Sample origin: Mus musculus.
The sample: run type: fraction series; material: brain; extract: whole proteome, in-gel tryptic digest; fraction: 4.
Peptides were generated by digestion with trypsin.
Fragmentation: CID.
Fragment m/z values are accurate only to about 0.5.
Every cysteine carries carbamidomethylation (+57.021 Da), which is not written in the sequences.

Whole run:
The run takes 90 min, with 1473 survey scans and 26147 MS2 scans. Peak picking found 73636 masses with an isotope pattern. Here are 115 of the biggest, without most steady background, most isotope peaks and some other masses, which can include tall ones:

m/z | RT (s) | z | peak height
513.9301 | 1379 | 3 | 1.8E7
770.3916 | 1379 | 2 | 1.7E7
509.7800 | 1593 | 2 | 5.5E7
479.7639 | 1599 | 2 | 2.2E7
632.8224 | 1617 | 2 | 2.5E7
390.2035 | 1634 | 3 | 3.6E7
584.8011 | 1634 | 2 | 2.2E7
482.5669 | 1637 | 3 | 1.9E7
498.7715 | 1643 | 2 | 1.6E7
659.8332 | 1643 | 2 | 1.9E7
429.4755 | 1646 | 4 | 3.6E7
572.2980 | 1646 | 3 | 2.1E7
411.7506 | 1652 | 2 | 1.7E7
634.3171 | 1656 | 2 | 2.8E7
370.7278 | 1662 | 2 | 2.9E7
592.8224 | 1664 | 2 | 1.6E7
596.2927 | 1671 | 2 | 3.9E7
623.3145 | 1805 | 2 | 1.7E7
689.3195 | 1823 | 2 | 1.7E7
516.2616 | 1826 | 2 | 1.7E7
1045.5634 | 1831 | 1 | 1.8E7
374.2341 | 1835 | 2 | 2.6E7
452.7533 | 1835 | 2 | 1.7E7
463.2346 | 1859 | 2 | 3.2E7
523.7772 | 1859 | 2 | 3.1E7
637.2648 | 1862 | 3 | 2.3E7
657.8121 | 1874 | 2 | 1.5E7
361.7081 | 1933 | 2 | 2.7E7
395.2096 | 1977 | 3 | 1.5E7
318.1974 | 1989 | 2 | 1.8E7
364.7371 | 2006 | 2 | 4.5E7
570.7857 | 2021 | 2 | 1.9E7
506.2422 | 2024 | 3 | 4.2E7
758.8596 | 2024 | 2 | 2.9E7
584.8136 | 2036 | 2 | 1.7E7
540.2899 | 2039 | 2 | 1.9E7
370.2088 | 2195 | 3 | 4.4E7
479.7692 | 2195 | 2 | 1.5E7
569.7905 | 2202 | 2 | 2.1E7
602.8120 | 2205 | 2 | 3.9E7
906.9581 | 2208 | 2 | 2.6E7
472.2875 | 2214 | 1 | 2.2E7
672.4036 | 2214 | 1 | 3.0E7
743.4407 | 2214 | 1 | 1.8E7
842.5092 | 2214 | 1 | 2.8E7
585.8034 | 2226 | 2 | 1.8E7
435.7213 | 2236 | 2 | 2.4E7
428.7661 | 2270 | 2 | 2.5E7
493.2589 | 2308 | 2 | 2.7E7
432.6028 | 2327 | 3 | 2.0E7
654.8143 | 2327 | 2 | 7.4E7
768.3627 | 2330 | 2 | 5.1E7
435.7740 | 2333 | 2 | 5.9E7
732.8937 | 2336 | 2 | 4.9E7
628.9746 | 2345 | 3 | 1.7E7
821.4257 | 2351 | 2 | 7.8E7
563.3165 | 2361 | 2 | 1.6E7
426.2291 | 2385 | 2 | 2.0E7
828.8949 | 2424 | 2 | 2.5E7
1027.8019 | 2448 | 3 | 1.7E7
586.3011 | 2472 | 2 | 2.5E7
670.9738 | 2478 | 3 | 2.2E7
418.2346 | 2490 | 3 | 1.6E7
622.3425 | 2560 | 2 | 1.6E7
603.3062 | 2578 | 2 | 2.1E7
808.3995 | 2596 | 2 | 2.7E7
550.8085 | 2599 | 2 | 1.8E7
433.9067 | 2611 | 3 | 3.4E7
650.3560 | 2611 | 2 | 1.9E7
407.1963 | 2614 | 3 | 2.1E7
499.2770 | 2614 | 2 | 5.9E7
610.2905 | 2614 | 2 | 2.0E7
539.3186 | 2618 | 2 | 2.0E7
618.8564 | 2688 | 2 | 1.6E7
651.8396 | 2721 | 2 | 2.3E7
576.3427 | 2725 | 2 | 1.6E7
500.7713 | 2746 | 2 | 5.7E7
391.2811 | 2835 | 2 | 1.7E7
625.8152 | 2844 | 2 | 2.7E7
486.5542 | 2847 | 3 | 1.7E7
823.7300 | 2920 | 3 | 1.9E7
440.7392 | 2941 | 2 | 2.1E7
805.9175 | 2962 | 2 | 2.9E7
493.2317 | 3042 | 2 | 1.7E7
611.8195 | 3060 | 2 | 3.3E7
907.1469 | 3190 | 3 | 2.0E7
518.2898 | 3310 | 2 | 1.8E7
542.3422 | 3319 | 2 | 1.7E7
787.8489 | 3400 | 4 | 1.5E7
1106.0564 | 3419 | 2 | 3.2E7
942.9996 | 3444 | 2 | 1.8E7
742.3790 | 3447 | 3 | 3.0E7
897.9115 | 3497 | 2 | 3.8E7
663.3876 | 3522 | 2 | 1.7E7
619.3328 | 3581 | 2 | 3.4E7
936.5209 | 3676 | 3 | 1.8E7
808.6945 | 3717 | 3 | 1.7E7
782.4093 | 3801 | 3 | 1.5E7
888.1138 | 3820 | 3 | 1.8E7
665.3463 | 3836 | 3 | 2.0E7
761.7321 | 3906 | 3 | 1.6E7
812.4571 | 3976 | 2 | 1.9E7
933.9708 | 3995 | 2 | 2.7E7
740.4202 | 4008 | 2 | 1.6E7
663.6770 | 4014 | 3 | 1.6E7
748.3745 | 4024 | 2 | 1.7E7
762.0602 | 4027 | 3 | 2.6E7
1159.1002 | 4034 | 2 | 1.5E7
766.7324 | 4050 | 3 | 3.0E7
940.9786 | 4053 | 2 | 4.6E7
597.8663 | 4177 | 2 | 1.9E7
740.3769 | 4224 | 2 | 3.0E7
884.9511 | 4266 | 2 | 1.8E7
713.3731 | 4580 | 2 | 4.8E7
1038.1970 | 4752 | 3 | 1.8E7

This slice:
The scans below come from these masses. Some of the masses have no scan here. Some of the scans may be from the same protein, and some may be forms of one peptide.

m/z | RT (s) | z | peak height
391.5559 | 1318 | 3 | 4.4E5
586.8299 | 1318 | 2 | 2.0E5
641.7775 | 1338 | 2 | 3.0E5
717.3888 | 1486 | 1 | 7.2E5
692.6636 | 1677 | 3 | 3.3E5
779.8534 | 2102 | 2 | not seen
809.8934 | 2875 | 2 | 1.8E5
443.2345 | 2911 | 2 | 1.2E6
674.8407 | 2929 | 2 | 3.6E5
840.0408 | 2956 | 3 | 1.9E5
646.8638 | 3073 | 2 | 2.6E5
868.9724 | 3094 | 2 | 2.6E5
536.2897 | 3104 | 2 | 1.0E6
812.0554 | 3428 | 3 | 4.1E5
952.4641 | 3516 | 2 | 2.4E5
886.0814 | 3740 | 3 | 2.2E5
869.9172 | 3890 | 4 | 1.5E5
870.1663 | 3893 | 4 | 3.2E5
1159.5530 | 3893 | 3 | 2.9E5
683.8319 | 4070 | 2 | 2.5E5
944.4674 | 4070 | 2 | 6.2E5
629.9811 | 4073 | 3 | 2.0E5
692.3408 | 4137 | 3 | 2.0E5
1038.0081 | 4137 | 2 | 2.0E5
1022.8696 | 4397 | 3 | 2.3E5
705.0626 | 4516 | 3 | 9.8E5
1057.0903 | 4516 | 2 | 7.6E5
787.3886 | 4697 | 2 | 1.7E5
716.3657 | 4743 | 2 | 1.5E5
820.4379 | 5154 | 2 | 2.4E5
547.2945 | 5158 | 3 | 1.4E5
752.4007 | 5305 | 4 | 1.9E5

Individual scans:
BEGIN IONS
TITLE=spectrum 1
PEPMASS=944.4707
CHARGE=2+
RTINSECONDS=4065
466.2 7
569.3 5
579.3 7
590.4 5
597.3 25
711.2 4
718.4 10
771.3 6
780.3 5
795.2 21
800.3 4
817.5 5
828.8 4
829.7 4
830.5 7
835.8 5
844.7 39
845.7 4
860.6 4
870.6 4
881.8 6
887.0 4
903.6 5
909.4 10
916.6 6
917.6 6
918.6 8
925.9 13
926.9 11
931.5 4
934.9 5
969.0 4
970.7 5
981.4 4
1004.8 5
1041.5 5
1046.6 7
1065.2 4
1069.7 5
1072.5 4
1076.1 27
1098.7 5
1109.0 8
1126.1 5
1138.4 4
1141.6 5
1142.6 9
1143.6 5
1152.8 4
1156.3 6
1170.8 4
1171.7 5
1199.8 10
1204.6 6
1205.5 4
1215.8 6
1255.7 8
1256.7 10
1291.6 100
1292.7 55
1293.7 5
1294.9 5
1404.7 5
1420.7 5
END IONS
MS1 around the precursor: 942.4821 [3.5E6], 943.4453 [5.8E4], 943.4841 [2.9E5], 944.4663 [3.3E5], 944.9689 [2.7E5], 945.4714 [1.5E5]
Potential peptides:
1) EAPDALPEFTVQMGNLR	0.99
Protein: Plexin-B1 (Plxnb1, Q8CJH3)
Explained peaks:
- b5-18, 466.2
- a6, 569.3
- b6-18, 579.3
- y5, 590.4
- b6, 597.3
- y6, 718.4
- y7, 817.5
- y15^2, 844.7
- y8, 918.6
- a11, 1142.6
- b11-18, 1152.8
- y11, 1291.6
- y11 13C, 1292.7
- y12, 1404.7

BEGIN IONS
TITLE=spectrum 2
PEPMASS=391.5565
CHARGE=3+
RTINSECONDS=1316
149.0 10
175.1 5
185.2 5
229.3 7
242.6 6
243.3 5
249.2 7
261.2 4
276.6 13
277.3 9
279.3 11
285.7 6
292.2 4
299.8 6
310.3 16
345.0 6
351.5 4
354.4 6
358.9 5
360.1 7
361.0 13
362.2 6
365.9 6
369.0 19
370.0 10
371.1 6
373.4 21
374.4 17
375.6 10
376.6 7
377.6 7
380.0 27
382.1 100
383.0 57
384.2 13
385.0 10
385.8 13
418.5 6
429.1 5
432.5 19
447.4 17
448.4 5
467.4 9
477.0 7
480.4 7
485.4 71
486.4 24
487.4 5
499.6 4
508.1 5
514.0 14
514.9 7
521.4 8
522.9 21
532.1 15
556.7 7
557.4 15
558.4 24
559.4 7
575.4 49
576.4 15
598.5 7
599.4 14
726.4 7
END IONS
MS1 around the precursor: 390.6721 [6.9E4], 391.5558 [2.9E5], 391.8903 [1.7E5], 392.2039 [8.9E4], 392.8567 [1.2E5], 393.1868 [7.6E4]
Potential peptides:
1) RLNTLQHYK	0.99
Protein: Plexin-B1 (Plxnb1, Q8CJH3) (or a close relative)
Explained peaks:
- b4^2, 243.3
- b5^2, 299.8
- y2, 310.3
- y5^2, 345.0
- precursor-18^3, 385.8
- b7^2, 432.5
- y3, 447.4
- y3 13C, 448.4
- b4-18, 467.4
- b4, 485.4
- b4 13C, 486.4
- b8^2, 514.0
- y4, 575.4
- y4 13C, 576.4
- b5, 598.5
- b6, 726.4

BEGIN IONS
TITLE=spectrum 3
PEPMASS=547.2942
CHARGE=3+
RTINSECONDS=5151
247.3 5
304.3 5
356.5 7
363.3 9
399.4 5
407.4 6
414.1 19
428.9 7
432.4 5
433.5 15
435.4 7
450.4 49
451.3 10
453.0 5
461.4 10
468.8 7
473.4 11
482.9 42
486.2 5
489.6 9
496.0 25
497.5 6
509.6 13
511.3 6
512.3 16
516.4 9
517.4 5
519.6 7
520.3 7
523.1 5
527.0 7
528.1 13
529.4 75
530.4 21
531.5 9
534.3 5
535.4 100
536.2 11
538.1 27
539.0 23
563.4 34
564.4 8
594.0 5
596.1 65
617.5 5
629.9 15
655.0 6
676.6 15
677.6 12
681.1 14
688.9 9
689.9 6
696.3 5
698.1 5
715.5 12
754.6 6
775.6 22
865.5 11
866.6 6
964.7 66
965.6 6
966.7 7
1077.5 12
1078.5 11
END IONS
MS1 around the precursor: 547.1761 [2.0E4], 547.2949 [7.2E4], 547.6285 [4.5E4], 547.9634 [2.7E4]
Potential peptides:
1) FVDDLFQVILSTSR	0.90
Protein: Plexin-B1 (Plxnb1, Q8CJH3)
Explained peaks:
- b2, 247.3
- y3, 363.3
- y4-18, 432.4
- b7^2, 433.5
- y4, 450.4
- y4 13C, 451.3
- b8^2, 482.9
- y5, 563.4
- y5 13C, 564.4
- b10^2, 596.1
- y6, 676.6
- b12-18^2, 681.1
- y7, 775.6
- b7, 865.5
- b7 13C, 866.6
- b8, 964.7
- b8 13C, 965.6
- b9, 1077.5

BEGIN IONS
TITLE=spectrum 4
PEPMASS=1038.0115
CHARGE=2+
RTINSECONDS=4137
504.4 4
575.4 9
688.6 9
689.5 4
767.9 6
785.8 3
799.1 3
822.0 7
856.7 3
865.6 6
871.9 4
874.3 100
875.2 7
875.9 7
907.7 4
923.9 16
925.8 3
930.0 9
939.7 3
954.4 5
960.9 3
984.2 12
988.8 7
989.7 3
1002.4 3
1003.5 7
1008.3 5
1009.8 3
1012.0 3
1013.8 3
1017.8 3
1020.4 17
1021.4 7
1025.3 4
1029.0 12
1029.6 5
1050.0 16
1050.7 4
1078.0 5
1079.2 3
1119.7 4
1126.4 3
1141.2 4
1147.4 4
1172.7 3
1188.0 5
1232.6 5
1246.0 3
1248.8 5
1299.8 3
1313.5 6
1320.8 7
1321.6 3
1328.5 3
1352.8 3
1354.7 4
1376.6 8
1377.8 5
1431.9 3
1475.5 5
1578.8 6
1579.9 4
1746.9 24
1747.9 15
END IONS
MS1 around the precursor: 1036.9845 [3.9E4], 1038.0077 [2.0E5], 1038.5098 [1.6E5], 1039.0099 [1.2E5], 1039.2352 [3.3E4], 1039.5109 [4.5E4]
Potential peptides:
1) QTVPASDQEMNSVLAELSR	0.99
Protein: Plexin-B1 (Plxnb1, Q8CJH3)
Explained peaks:
- y4, 504.4
- y5, 575.4
- y6, 688.6
- y6 13C, 689.5
- y8-18, 856.7
- y16^2 or y8, 874.3
- y17^2, 923.9
- y9, 988.8
- y9 13C, 989.7
- precursor-18^2, 1029.0
- y10, 1119.7
- y11, 1248.8
- y12, 1376.6
- y12 13C, 1377.8
- y14, 1578.8
- y14 13C, 1579.9
- y16, 1746.9
- y16 13C, 1747.9

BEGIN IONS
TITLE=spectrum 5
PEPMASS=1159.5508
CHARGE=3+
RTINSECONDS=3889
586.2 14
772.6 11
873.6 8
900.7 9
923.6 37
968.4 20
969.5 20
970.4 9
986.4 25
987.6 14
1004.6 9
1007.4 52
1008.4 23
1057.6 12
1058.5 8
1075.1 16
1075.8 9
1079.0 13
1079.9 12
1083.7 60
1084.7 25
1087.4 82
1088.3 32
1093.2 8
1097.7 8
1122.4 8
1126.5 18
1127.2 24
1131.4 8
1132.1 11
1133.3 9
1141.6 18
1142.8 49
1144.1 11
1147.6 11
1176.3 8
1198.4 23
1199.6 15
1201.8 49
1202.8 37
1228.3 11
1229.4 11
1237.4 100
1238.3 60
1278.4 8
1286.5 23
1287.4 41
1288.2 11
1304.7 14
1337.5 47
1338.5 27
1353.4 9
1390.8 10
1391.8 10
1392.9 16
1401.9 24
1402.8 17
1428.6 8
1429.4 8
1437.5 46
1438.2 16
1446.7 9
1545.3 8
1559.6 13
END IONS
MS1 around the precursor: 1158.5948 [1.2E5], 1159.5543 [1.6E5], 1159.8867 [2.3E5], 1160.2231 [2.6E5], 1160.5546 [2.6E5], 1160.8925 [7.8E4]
Potential peptides:
1) EACNEAETVATQCPAPLIHSVDPLTGPIDGGTR	0.90
Protein: Plexin-B1 (Plxnb1, Q8CJH3)
Explained peaks:
- y10-18, 968.4
- b18-18^2 or y10-17, 969.5
- y10, 986.4
- y10 13C, 987.6
- y20^2, 1007.4
- y11, 1083.7
- y11 13C, 1084.7
- y21^2, 1087.4
- y31^3, 1093.2
- b11, 1176.3
- y12, 1198.4
- y12 13C, 1199.6
- y23^2, 1201.8
- y24^2, 1237.4
- y25^2 or b12-18, 1286.5
- b12-17, 1287.4
- b12-17 13C, 1288.2
- b12, 1304.7
- y26^2, 1337.5
- b25^2, 1353.4
- y27^2, 1401.9
- y28^2, 1437.5

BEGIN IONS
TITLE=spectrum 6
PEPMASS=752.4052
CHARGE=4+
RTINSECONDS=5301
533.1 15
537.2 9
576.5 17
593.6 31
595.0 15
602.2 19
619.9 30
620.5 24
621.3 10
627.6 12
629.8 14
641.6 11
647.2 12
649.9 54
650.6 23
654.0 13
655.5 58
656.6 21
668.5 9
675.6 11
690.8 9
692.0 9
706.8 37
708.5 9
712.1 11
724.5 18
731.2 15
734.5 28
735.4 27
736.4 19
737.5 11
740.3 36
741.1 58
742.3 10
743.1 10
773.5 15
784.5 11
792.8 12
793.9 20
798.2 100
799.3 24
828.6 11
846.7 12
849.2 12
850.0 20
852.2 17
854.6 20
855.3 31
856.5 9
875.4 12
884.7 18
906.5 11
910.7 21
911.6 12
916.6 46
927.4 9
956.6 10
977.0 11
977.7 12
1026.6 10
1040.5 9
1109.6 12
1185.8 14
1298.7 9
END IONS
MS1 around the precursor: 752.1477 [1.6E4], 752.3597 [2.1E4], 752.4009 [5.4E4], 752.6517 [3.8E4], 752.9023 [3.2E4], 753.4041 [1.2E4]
Potential peptides:
1) FLTDVLHEVMLLDGLASSHPVSQEVLR as its M+1 isotope	0.99
Protein: Thyrotropin-releasing hormone-degrading ectoenzyme (Trhde, Q8K093)
Explained peaks:
- y10^2 or b5, 576.5
- b10^2, 593.6
- y11^2, 619.9
- b11^2, 649.9
- y12^2, 655.5
- b12^2, 706.8
- y13^2, 712.1
- y14^2, 740.3
- y15^2, 798.2
- b15^2, 849.2
- y16^2, 854.6
- b16^2, 884.7
- y8, 927.4
- b10, 1185.8
- b11, 1298.7

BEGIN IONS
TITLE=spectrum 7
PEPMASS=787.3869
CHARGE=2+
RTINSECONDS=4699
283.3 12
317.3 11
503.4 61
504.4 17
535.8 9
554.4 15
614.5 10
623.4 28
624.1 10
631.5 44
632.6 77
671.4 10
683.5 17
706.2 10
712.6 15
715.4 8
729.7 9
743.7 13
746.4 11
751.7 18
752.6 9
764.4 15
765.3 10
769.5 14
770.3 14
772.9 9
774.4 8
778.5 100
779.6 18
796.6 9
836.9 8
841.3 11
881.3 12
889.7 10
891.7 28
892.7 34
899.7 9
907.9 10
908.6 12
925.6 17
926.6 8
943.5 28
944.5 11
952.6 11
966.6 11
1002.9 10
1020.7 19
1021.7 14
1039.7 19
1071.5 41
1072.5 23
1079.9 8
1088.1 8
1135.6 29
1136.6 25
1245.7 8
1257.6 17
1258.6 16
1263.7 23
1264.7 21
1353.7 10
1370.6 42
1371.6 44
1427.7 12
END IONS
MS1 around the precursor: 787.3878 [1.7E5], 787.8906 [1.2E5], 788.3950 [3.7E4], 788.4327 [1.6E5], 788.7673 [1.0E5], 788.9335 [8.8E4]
Potential peptides:
1) FYQDELFQWLGK	0.99
Protein: Thyrotropin-releasing hormone-degrading ectoenzyme (Trhde, Q8K093)
Explained peaks:
- a2, 283.3
- y3, 317.3
- y4, 503.4
- y4 13C, 504.4
- b4, 554.4
- y5, 631.5
- y10^2, 632.6
- b6, 796.6
- y7, 891.7
- b7, 943.5
- b7 13C, 944.5
- y8, 1020.7
- y8 13C, 1021.7
- b8, 1071.5
- b8 13C, 1072.5
- y9, 1135.6
- y9 13C, 1136.6
- y10-18, 1245.7
- b9, 1257.6
- b9 13C, 1258.6
- y10, 1263.7
- y10 13C, 1264.7
- b10-17, 1353.7
- b10, 1370.6
- b10 13C, 1371.6
- b11, 1427.7

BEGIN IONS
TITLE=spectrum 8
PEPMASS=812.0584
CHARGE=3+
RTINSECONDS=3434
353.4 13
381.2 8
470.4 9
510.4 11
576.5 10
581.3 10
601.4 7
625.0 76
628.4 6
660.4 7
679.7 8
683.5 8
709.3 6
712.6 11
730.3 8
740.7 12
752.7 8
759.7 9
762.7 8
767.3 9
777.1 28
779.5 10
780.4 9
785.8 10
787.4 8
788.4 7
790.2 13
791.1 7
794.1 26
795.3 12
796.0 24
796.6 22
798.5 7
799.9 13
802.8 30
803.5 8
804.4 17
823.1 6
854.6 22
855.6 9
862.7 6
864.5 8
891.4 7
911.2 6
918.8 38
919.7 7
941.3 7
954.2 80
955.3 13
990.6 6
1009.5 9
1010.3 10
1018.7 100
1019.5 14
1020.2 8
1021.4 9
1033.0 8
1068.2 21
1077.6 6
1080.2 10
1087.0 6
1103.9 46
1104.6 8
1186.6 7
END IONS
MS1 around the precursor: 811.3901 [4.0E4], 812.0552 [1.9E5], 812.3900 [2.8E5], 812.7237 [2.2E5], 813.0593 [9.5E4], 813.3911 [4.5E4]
Potential peptides:
1) EVAVEAQVECAPPPDVWCHIK	0.99
Protein: Plexin-B1 (Plxnb1, Q8CJH3)
Explained peaks:
- b4-18, 381.2
- y9^2, 576.5
- b6-18, 581.3
- y10^2, 625.0
- y11^2, 660.4
- b7-18, 709.3
- y18^3, 712.6
- y12^2, 740.7
- y13-18^2, 796.0
- a8, 798.5
- y14^2, 854.6
- y15^2, 918.8
- y16^2, 954.2
- y17^2, 1018.7
- y18^2, 1068.2
- y19^2, 1103.9
- b11, 1186.6

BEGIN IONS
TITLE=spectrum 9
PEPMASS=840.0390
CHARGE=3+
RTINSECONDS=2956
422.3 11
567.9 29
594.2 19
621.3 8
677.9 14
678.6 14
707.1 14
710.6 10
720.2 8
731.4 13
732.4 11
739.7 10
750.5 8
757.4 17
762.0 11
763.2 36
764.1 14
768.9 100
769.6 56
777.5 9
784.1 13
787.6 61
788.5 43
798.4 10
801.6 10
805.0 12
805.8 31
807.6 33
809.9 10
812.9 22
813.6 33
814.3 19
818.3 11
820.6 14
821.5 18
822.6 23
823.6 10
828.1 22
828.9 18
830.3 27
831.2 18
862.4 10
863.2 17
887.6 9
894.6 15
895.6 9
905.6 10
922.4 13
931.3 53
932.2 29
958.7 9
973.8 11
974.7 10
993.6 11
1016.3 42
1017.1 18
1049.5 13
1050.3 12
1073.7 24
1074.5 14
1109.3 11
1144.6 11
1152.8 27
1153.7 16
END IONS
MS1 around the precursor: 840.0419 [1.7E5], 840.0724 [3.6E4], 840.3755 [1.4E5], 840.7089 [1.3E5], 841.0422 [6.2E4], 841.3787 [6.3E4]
Potential peptides:
1) VDSADGLHVVLYDCSVGHGDCSR	0.99
Protein: Plexin-B1 (Plxnb1, Q8CJH3)
Explained peaks:
- y3, 422.3
- y10^2, 567.9
- y5, 594.2
- y12^2, 707.1
- y6, 731.4
- y13^2, 763.2
- y21^3, 768.9
- y14^2, 812.9
- y15^2, 862.4
- b17^2 or b9, 894.6
- y16^2, 931.3
- b10, 993.6
- y18^2, 1016.3
- y19^2, 1073.7
- y20^2, 1109.3
- y21^2, 1152.8

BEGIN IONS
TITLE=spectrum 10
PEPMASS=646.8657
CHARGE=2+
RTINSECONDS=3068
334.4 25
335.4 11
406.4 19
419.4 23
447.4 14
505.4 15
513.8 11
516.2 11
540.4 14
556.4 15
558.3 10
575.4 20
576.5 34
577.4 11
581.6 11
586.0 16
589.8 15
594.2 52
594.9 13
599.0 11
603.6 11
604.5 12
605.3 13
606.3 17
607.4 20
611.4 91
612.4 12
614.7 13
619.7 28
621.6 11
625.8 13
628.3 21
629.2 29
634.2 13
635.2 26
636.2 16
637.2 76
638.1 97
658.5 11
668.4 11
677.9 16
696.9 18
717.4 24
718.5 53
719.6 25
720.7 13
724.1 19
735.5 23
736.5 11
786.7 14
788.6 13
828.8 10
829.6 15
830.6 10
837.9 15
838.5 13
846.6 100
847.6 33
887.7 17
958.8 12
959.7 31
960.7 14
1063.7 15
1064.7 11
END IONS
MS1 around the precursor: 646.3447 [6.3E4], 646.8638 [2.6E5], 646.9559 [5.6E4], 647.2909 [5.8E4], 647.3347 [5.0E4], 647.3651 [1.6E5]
Potential peptides:
1) YGLIQAAAVATSK	0.99
Protein: Plexin-B1 (Plxnb1, Q8CJH3)
Explained peaks:
- b3, 334.4
- y3, 335.4
- y4, 406.4
- a4, 419.4
- b4, 447.4
- y5, 505.4
- b5, 575.4
- y6, 576.5
- y6 13C, 577.4
- precursor-18^2, 638.1
- b7, 717.4
- y8, 718.5
- y8 13C, 719.6
- b8, 788.6
- y9, 846.6
- y9 13C, 847.6
- b9, 887.7
- b10, 958.8
- y10, 959.7
- y10 13C, 960.7

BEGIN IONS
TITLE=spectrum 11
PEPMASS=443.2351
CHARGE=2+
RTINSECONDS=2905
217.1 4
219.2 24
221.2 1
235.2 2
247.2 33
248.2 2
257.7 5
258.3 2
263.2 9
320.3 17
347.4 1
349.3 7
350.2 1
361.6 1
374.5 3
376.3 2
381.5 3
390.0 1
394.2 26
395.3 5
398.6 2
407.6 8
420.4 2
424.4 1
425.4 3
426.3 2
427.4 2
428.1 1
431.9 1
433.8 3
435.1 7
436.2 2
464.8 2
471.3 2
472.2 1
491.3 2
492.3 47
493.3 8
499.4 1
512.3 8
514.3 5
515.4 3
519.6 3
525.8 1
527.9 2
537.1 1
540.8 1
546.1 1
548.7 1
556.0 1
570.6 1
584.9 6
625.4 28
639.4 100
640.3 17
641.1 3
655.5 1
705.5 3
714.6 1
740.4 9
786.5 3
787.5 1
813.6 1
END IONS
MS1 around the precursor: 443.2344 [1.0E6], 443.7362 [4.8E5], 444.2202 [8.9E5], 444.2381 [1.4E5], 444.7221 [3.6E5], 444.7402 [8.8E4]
Potential peptides:
1) VFFPGYR	0.99
Protein: Plexin-B1 (Plxnb1, Q8CJH3)
Explained peaks:
- a2, 219.2
- b2, 247.2
- y5^2, 320.3
- b3-18, 376.3
- b3, 394.2
- y3, 395.3
- y4, 492.3
- y4 13C, 493.3
- y5, 639.4
- y5 13C, 640.3
- y6, 786.5
- y6 13C, 787.5

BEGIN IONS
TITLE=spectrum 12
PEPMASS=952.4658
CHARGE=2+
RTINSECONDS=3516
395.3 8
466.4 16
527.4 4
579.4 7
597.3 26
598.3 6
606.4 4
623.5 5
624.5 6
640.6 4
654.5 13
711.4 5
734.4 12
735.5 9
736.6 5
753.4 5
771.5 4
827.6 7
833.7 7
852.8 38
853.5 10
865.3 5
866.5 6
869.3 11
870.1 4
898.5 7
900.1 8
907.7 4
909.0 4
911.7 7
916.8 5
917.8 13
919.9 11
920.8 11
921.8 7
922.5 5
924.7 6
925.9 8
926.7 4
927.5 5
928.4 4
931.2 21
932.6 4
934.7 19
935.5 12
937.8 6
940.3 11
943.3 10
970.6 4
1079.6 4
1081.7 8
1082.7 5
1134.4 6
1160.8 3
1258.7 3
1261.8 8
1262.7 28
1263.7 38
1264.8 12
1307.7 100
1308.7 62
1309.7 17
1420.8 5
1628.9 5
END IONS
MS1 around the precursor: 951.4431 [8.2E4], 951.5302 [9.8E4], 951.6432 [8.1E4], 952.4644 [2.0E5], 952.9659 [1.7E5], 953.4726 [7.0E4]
Compared with scan 1, this peptide measures about 15.99 Da heavier. Recurring here: that scan's b6. Shifted by that mass: that scan's y5 to 606.4, y6 to 734.4, y8 to 934.7, y11 to 1307.7, y12 to 1420.8.
Potential peptides:
1) EAPDALPEFTVQM(+15.99)GNLR	0.99
Protein: Plexin-B1 (Plxnb1, Q8CJH3)
Explained peaks:
- b4-18, 395.3
- b5-18, 466.4
- b6-18, 579.4
- b6, 597.3
- b6 13C, 598.3
- y5, 606.4
- y11^2, 654.5
- y6, 734.4
- y15^2, 852.8
- y8, 934.7
- y8 13C, 935.5
- precursor-18^2, 943.3
- b9, 970.6
- y9, 1081.7
- y9 13C, 1082.7
- y11, 1307.7
- y11 13C, 1308.7
- y12, 1420.8

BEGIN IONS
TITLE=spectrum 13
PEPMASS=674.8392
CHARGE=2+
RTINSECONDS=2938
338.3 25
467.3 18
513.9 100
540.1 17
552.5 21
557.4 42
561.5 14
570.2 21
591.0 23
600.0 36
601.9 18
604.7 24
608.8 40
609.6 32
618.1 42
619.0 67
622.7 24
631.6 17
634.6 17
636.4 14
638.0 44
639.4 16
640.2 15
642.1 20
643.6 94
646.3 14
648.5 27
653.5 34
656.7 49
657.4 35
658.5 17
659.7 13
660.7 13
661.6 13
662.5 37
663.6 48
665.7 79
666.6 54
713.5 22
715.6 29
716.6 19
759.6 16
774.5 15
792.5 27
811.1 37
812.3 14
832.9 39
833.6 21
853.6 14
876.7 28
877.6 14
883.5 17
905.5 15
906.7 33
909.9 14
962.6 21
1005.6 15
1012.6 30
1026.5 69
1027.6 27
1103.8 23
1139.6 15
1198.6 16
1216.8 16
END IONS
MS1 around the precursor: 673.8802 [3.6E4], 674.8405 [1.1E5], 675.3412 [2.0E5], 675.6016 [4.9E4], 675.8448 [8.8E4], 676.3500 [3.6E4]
Potential peptides:
1) EDVEYRPLTLN	0.99
Protein: Plexin-B1 (Plxnb1, Q8CJH3)
Explained peaks:
- y5, 557.4
- b5, 636.4
- precursor-18^2, 665.7
- y6, 713.5
- b6-18, 774.5
- b6, 792.5
- y7, 876.7
- y7 13C, 877.6
- y8, 1005.6
- b10-18, 1198.6
- b10, 1216.8

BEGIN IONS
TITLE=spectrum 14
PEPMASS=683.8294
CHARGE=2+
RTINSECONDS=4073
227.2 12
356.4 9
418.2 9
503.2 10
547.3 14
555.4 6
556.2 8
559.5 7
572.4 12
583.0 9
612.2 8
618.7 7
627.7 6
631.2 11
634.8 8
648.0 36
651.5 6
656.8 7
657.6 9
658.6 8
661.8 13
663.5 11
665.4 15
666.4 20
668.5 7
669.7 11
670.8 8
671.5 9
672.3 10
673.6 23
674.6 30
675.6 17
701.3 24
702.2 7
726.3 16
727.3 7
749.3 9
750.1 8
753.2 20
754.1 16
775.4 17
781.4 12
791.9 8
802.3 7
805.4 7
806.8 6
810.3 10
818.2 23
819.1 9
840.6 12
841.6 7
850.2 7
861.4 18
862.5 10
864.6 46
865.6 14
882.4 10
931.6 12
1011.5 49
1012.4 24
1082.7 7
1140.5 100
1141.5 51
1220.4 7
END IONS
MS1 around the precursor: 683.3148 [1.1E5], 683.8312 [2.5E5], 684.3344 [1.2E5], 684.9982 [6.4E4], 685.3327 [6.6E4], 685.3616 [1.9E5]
Potential peptides:
1) LIEFYEDYFK	0.99
Protein: Thyrotropin-releasing hormone-degrading ectoenzyme (Trhde, Q8K093)
Explained peaks:
- b2, 227.2
- b3, 356.4
- b4, 503.2
- y4-17, 555.4
- y4, 572.4
- b5, 666.4
- precursor-18^2, 674.6
- y5, 701.3
- y5 13C, 702.2
- y6, 864.6
- y6 13C, 865.6
- y7, 1011.5
- y7 13C, 1012.4
- y8, 1140.5
- y8 13C, 1141.5

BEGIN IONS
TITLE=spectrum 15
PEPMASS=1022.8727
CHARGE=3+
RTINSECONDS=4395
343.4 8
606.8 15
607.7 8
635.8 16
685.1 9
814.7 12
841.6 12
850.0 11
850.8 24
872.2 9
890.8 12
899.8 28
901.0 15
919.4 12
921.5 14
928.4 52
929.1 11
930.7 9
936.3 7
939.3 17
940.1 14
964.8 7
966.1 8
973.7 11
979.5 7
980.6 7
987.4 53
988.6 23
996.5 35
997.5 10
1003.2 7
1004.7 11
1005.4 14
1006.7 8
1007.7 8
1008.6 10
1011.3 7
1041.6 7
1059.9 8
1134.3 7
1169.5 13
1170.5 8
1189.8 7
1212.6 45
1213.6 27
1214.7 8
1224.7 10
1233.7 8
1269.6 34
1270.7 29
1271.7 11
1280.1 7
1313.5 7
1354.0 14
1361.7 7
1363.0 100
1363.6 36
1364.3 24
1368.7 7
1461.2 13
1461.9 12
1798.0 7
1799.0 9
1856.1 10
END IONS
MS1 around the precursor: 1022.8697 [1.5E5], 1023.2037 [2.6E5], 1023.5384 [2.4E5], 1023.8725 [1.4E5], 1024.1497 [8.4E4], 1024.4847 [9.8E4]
Potential peptides:
1) EDVEYRPLTLNALLAVGPGAGEAQCVPVK	0.90
Protein: Plexin-B1 (Plxnb1, Q8CJH3)
Explained peaks:
- y3, 343.4
- y12^2, 606.8
- y14^2, 685.1
- b14^2, 814.7
- b15^2, 850.0
- b7-17, 872.2
- b16^2, 899.8
- b17-17^2 or b17-18^2, 919.4
- b17^2, 928.4
- y8, 930.7
- y9, 987.4
- b19^2, 1005.4
- y10-17, 1041.6
- b23^2, 1169.5
- y12, 1212.6
- y12 13C, 1213.6
- y13, 1269.6
- y13 13C, 1270.7
- b26^2, 1363.0
- y14, 1368.7
- b16, 1798.0
- b16 13C, 1799.0

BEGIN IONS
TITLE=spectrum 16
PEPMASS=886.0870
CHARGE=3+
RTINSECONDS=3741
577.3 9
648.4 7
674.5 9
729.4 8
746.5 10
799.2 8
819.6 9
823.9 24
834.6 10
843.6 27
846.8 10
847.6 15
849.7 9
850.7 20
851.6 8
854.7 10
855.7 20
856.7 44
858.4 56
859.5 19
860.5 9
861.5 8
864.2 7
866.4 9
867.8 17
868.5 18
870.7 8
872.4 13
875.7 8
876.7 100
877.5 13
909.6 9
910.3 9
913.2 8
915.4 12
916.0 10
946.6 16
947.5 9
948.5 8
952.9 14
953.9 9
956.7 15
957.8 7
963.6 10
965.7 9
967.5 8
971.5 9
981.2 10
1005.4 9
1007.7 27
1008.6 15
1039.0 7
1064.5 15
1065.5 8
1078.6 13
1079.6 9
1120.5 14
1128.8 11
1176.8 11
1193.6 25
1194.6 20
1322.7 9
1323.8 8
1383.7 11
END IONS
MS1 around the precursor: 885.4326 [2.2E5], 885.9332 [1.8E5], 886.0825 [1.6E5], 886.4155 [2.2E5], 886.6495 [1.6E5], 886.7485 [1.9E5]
Potential peptides:
1) VCLQDQHYYSYVELPLACQGGR	0.90
Protein: Plexin-B1 (Plxnb1, Q8CJH3)
Explained peaks:
- y5, 577.3
- y6, 648.4
- b11^2, 729.4
- b13^2, 843.6
- y8, 858.4
- y8 13C, 859.5
- b7-17, 864.2
- y9, 971.5
- y18^2, 1078.6
- b18^2, 1120.5

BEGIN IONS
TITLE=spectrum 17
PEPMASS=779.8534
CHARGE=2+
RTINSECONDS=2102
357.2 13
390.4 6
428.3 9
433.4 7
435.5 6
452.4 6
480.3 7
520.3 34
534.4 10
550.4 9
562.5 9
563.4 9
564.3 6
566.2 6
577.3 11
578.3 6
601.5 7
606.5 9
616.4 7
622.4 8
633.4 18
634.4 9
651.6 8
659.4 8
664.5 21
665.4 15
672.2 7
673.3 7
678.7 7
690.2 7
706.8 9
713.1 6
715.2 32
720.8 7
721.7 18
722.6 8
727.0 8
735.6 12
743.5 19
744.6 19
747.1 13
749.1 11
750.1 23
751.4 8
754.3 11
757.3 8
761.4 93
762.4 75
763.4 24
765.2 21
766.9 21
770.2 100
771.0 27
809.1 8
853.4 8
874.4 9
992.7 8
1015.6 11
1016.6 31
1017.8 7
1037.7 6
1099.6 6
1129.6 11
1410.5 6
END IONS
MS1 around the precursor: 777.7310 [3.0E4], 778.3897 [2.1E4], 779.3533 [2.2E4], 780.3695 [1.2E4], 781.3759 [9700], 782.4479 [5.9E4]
Potential peptides: none found

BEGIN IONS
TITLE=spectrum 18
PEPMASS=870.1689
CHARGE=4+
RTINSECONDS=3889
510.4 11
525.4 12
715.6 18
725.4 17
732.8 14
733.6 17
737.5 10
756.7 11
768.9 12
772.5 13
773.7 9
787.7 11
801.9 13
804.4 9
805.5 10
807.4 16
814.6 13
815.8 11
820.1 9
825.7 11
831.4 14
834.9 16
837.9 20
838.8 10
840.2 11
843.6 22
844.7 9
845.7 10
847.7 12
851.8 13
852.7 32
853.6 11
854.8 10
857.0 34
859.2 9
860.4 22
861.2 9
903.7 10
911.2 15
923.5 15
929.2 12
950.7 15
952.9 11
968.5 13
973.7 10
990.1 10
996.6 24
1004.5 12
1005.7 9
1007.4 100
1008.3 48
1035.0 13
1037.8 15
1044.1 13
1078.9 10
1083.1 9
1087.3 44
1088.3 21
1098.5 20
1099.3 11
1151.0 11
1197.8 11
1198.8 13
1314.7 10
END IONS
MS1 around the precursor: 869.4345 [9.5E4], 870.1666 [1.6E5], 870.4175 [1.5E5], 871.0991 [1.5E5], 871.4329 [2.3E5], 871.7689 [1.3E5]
Potential peptides:
1) EACNEAETVATQCPAPLIHSVDPLTGPIDGGTR as its M+1 isotope	0.90
Protein: Plexin-B1 (Plxnb1, Q8CJH3)
Explained peaks:
- y7, 715.6
- y8, 772.5
- b7, 804.4
- y10-18, 968.5
- b9, 1004.5
- y20^2, 1007.4
- y21^2, 1087.3
- y22^2, 1151.0
- b22^2, 1197.8
- y12, 1198.8

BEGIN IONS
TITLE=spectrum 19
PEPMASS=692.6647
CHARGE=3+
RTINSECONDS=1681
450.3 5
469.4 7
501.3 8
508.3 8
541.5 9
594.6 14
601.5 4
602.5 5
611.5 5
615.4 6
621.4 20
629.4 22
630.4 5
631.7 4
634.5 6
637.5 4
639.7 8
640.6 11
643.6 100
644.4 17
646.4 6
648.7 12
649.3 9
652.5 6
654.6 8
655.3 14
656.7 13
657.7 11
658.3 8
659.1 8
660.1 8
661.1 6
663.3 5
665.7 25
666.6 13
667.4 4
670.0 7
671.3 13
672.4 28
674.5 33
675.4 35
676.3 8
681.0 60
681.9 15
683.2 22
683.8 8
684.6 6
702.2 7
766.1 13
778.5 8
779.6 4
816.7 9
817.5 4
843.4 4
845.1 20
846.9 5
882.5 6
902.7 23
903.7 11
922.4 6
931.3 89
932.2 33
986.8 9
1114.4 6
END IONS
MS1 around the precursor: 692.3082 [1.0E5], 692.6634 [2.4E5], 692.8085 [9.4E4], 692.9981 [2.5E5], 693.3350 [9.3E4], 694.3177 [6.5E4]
Potential peptides:
1) NTGN(+0.98)GTQSSM(+15.99)GSPLTRPTPR	0.80
2) NTGNGTQ(+0.98)SSM(+15.99)GSPLTRPTPR	0.05
Protein: CLIP-associating protein 2 (Clasp2, Q8BRT1)
Explained peaks (first sequence):
- y10^2, 541.5
- y18^3, 621.4
- y12^2, 658.3
- b14^2, 675.4
- y14^2, 766.1
- y15^2, 816.7
- y16^2, 845.1
- y17^2, 902.7
- y18^2, 931.3

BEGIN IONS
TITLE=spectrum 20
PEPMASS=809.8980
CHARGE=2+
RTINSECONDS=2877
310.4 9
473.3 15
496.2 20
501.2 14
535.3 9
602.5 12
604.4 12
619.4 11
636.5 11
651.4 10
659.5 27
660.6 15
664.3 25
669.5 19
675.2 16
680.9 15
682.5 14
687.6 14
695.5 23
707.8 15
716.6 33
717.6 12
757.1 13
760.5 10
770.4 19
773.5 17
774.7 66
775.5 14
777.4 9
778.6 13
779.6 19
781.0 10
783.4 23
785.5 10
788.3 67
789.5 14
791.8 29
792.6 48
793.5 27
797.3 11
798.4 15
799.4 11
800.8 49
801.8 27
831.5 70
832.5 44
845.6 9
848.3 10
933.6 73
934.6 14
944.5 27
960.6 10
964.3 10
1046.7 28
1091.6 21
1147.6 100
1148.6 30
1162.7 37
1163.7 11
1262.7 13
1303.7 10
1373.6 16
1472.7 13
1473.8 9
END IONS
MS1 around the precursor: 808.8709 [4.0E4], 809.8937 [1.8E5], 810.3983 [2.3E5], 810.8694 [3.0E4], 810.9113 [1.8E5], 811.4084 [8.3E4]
Potential peptides:
1) EEVVAM(+15.99)IGDGPCVVK	0.99
Protein: Plexin-B1 (Plxnb1, Q8CJH3)
Explained peaks:
- y5, 602.5
- y6, 659.5
- y6 13C, 660.6
- b6, 675.2
- y13^2, 680.9
- b7-18, 770.4
- y7, 774.7
- b7, 788.3
- b7 13C, 789.5
- precursor-18^2, 800.8
- y8, 831.5
- y8 13C, 832.5
- b8, 845.6
- y9, 944.5
- b9, 960.6
- y10, 1091.6
- y11, 1162.7
- y11 13C, 1163.7
- b13, 1373.6
- b14, 1472.7
- b14 13C, 1473.8

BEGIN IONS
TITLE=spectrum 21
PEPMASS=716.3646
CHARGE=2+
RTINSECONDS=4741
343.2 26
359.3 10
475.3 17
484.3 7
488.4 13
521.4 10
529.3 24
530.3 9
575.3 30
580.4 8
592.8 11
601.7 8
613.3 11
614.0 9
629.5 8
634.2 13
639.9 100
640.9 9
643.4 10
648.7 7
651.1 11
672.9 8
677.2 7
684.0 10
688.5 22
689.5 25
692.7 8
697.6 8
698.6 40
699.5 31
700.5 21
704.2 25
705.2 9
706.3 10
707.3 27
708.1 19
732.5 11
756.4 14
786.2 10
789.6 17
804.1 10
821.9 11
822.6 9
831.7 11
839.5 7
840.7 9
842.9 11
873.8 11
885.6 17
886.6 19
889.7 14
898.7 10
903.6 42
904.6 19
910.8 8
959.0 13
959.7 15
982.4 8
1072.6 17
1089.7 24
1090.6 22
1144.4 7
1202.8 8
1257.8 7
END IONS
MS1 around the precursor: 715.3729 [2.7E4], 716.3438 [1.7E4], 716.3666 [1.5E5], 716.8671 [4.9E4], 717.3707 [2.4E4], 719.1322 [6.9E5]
Potential peptides:
1) NDLWNTLSEALR	0.99
Protein: Thyrotropin-releasing hormone-degrading ectoenzyme (Trhde, Q8K093)
Explained peaks:
- b3, 343.2
- y3, 359.3
- y4, 488.4
- b4, 529.3
- b4 13C, 530.3
- y5, 575.3
- b5, 643.4
- y6, 688.5
- precursor-18^2, 707.3
- y7, 789.6
- b7-18, 839.5
- y8-18, 885.6
- y8-17, 886.6
- y8, 903.6
- y8 13C, 904.6
- y9-17, 1072.6
- y9, 1089.7
- b10, 1144.4
- y10, 1202.8
- b11, 1257.8

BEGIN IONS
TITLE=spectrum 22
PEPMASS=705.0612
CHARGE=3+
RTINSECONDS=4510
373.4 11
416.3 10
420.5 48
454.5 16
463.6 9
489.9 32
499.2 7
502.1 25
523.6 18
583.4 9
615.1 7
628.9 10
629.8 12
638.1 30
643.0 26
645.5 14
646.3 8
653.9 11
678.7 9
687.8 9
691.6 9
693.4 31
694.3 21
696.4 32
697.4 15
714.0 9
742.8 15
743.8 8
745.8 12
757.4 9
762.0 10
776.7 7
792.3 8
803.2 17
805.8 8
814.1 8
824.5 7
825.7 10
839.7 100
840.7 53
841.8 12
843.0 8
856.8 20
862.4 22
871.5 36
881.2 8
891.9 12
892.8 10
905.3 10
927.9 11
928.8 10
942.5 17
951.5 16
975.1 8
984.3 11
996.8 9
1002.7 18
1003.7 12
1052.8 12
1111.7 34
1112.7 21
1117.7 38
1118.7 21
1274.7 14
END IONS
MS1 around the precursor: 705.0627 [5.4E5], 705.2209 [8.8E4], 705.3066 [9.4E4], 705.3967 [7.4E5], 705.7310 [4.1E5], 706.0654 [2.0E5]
Potential peptides:
1) VLCPIIQTADYPINLAAIK	0.99
Protein: CLIP-associating protein 2 (Clasp2, Q8BRT1) (or a close relative)
Explained peaks:
- b3, 373.4
- y8^2, 420.5
- b9-18^2, 489.9
- b9^2, 499.2
- y9^2, 502.1
- b5, 583.4
- b11-18^2, 628.9
- b11^2, 638.1
- y12^2, 645.5
- b6, 696.4
- b6 13C, 697.4
- b7, 824.5
- y8, 839.7
- y8 13C, 840.7
- b15^2, 856.8
- y16^2, 871.5
- b17^2, 927.9
- b18^2, 984.3
- b9, 996.8
- y9, 1002.7
- y9 13C, 1003.7
- b10, 1111.7
- b10 13C, 1112.7
- y10, 1117.7
- y10 13C, 1118.7
- b11, 1274.7

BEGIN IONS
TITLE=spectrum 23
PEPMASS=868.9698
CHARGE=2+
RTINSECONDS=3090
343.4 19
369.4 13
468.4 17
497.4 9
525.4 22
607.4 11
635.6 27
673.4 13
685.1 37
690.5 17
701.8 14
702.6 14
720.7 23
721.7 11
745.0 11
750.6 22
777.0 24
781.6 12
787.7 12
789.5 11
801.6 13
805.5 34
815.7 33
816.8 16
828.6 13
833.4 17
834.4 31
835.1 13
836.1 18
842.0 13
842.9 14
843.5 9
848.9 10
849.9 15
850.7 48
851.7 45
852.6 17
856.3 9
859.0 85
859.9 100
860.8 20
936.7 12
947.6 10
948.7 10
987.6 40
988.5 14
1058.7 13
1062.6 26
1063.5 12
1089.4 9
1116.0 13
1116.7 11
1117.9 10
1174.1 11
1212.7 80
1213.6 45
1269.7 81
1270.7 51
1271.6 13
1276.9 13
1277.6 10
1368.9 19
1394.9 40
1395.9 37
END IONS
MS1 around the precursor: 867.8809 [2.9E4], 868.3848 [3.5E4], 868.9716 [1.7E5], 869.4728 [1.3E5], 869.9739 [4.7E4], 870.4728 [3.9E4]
Compared with scan 15, the neutral mass is about 1329.67 Da lighter. Shared peaks include scan 15's y3, y9, y12, y13, y14 and y14^2. Shifted by that mass: scan 15's b16 to 468.4 (b5 here).
Potential peptides:
1) ALLAVGPGAGEAQCVPVK	0.99
Protein: Plexin-B1 (Plxnb1, Q8CJH3)
Explained peaks:
- y3, 343.4
- b4, 369.4
- b5, 468.4
- a6, 497.4
- b6, 525.4
- y13^2, 635.6
- y14^2, 685.1
- y15^2, 720.7
- b9, 750.6
- y16^2, 777.0
- b10-18, 789.5
- y7, 801.6
- precursor-18^2, 859.9
- b11, 936.7
- y9, 987.6
- y9 13C, 988.5
- y10, 1058.7
- y12, 1212.7
- y12 13C, 1213.6
- y13, 1269.7
- y13 13C, 1270.7
- y14, 1368.9
- b15, 1394.9
- b15 13C, 1395.9

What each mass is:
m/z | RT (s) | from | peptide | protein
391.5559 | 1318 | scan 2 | RLNTLQHYK | Plxnb1 (or a close relative)
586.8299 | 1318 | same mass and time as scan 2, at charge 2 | RLNTLQHYK | Plxnb1 (or a close relative)
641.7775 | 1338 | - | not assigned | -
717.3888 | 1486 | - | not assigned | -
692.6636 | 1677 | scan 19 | NTGN(+0.98)GTQSSM(+15.99)GSPLTRPTPR (site uncertain) | Clasp2
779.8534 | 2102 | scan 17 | not assigned | -
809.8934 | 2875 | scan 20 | EEVVAM(+15.99)IGDGPCVVK | Plxnb1
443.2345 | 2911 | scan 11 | VFFPGYR | Plxnb1
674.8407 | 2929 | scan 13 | EDVEYRPLTLN | Plxnb1
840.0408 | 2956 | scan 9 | VDSADGLHVVLYDCSVGHGDCSR | Plxnb1
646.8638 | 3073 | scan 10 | YGLIQAAAVATSK | Plxnb1
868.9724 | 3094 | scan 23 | ALLAVGPGAGEAQCVPVK | Plxnb1
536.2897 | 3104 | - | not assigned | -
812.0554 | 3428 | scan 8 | EVAVEAQVECAPPPDVWCHIK | Plxnb1
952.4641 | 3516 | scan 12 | EAPDALPEFTVQM(+15.99)GNLR | Plxnb1
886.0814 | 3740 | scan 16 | VCLQDQHYYSYVELPLACQGGR | Plxnb1
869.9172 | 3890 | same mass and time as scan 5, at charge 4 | EACNEAETVATQCPAPLIHSVDPLTGPIDGGTR | Plxnb1
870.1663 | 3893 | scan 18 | EACNEAETVATQCPAPLIHSVDPLTGPIDGGTR as its M+1 isotope | Plxnb1
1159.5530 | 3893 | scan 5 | EACNEAETVATQCPAPLIHSVDPLTGPIDGGTR | Plxnb1
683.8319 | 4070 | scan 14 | LIEFYEDYFK | Trhde
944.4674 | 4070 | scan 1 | EAPDALPEFTVQMGNLR | Plxnb1
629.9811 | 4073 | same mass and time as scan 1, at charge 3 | EAPDALPEFTVQMGNLR | Plxnb1
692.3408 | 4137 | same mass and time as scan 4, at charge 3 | QTVPASDQEMNSVLAELSR | Plxnb1
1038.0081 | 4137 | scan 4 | QTVPASDQEMNSVLAELSR | Plxnb1
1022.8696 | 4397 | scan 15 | EDVEYRPLTLNALLAVGPGAGEAQCVPVK | Plxnb1
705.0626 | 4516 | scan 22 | VLCPIIQTADYPINLAAIK | Clasp2 (or a close relative)
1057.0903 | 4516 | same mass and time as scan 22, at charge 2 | VLCPIIQTADYPINLAAIK | Clasp2 (or a close relative)
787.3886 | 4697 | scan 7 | FYQDELFQWLGK | Trhde
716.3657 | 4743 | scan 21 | NDLWNTLSEALR | Trhde
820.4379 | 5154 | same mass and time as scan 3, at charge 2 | FVDDLFQVILSTSR | Plxnb1
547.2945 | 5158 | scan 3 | FVDDLFQVILSTSR | Plxnb1
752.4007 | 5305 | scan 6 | FLTDVLHEVMLLDGLASSHPVSQEVLR as its M+1 isotope | Trhde

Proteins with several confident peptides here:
- Scans 1, 2, 3, 4, 5, 8, 9, 10, 11, 12, 13, 15, 16, 18, 20 and 23: 14 peptides of Plexin-B1 (Plxnb1, Q8CJH3). These scans cover residues 251-285, 958-978, 1007-1029, 1053-1085, 1398-1412, 1437-1453, 1559-1565, 1726-1754, 1816-1824, 1916-1929 and 2042-2060 of its 2119 residues. 1 of the peptides could also come from a close relative.
- Scans 6, 7, 14 and 21: 4 peptides of Thyrotropin-releasing hormone-degrading ectoenzyme (Trhde, Q8K093). These scans cover residues 418-427, 530-556, 607-618 and 1051-1062 of its 1066 residues.
- Scans 19 and 22: 2 peptides of CLIP-associating protein 2 (Clasp2, Q8BRT1). These scans cover residues 873-892 and 1174-1192 of its 1286 residues. 1 of the peptides could also come from a close relative.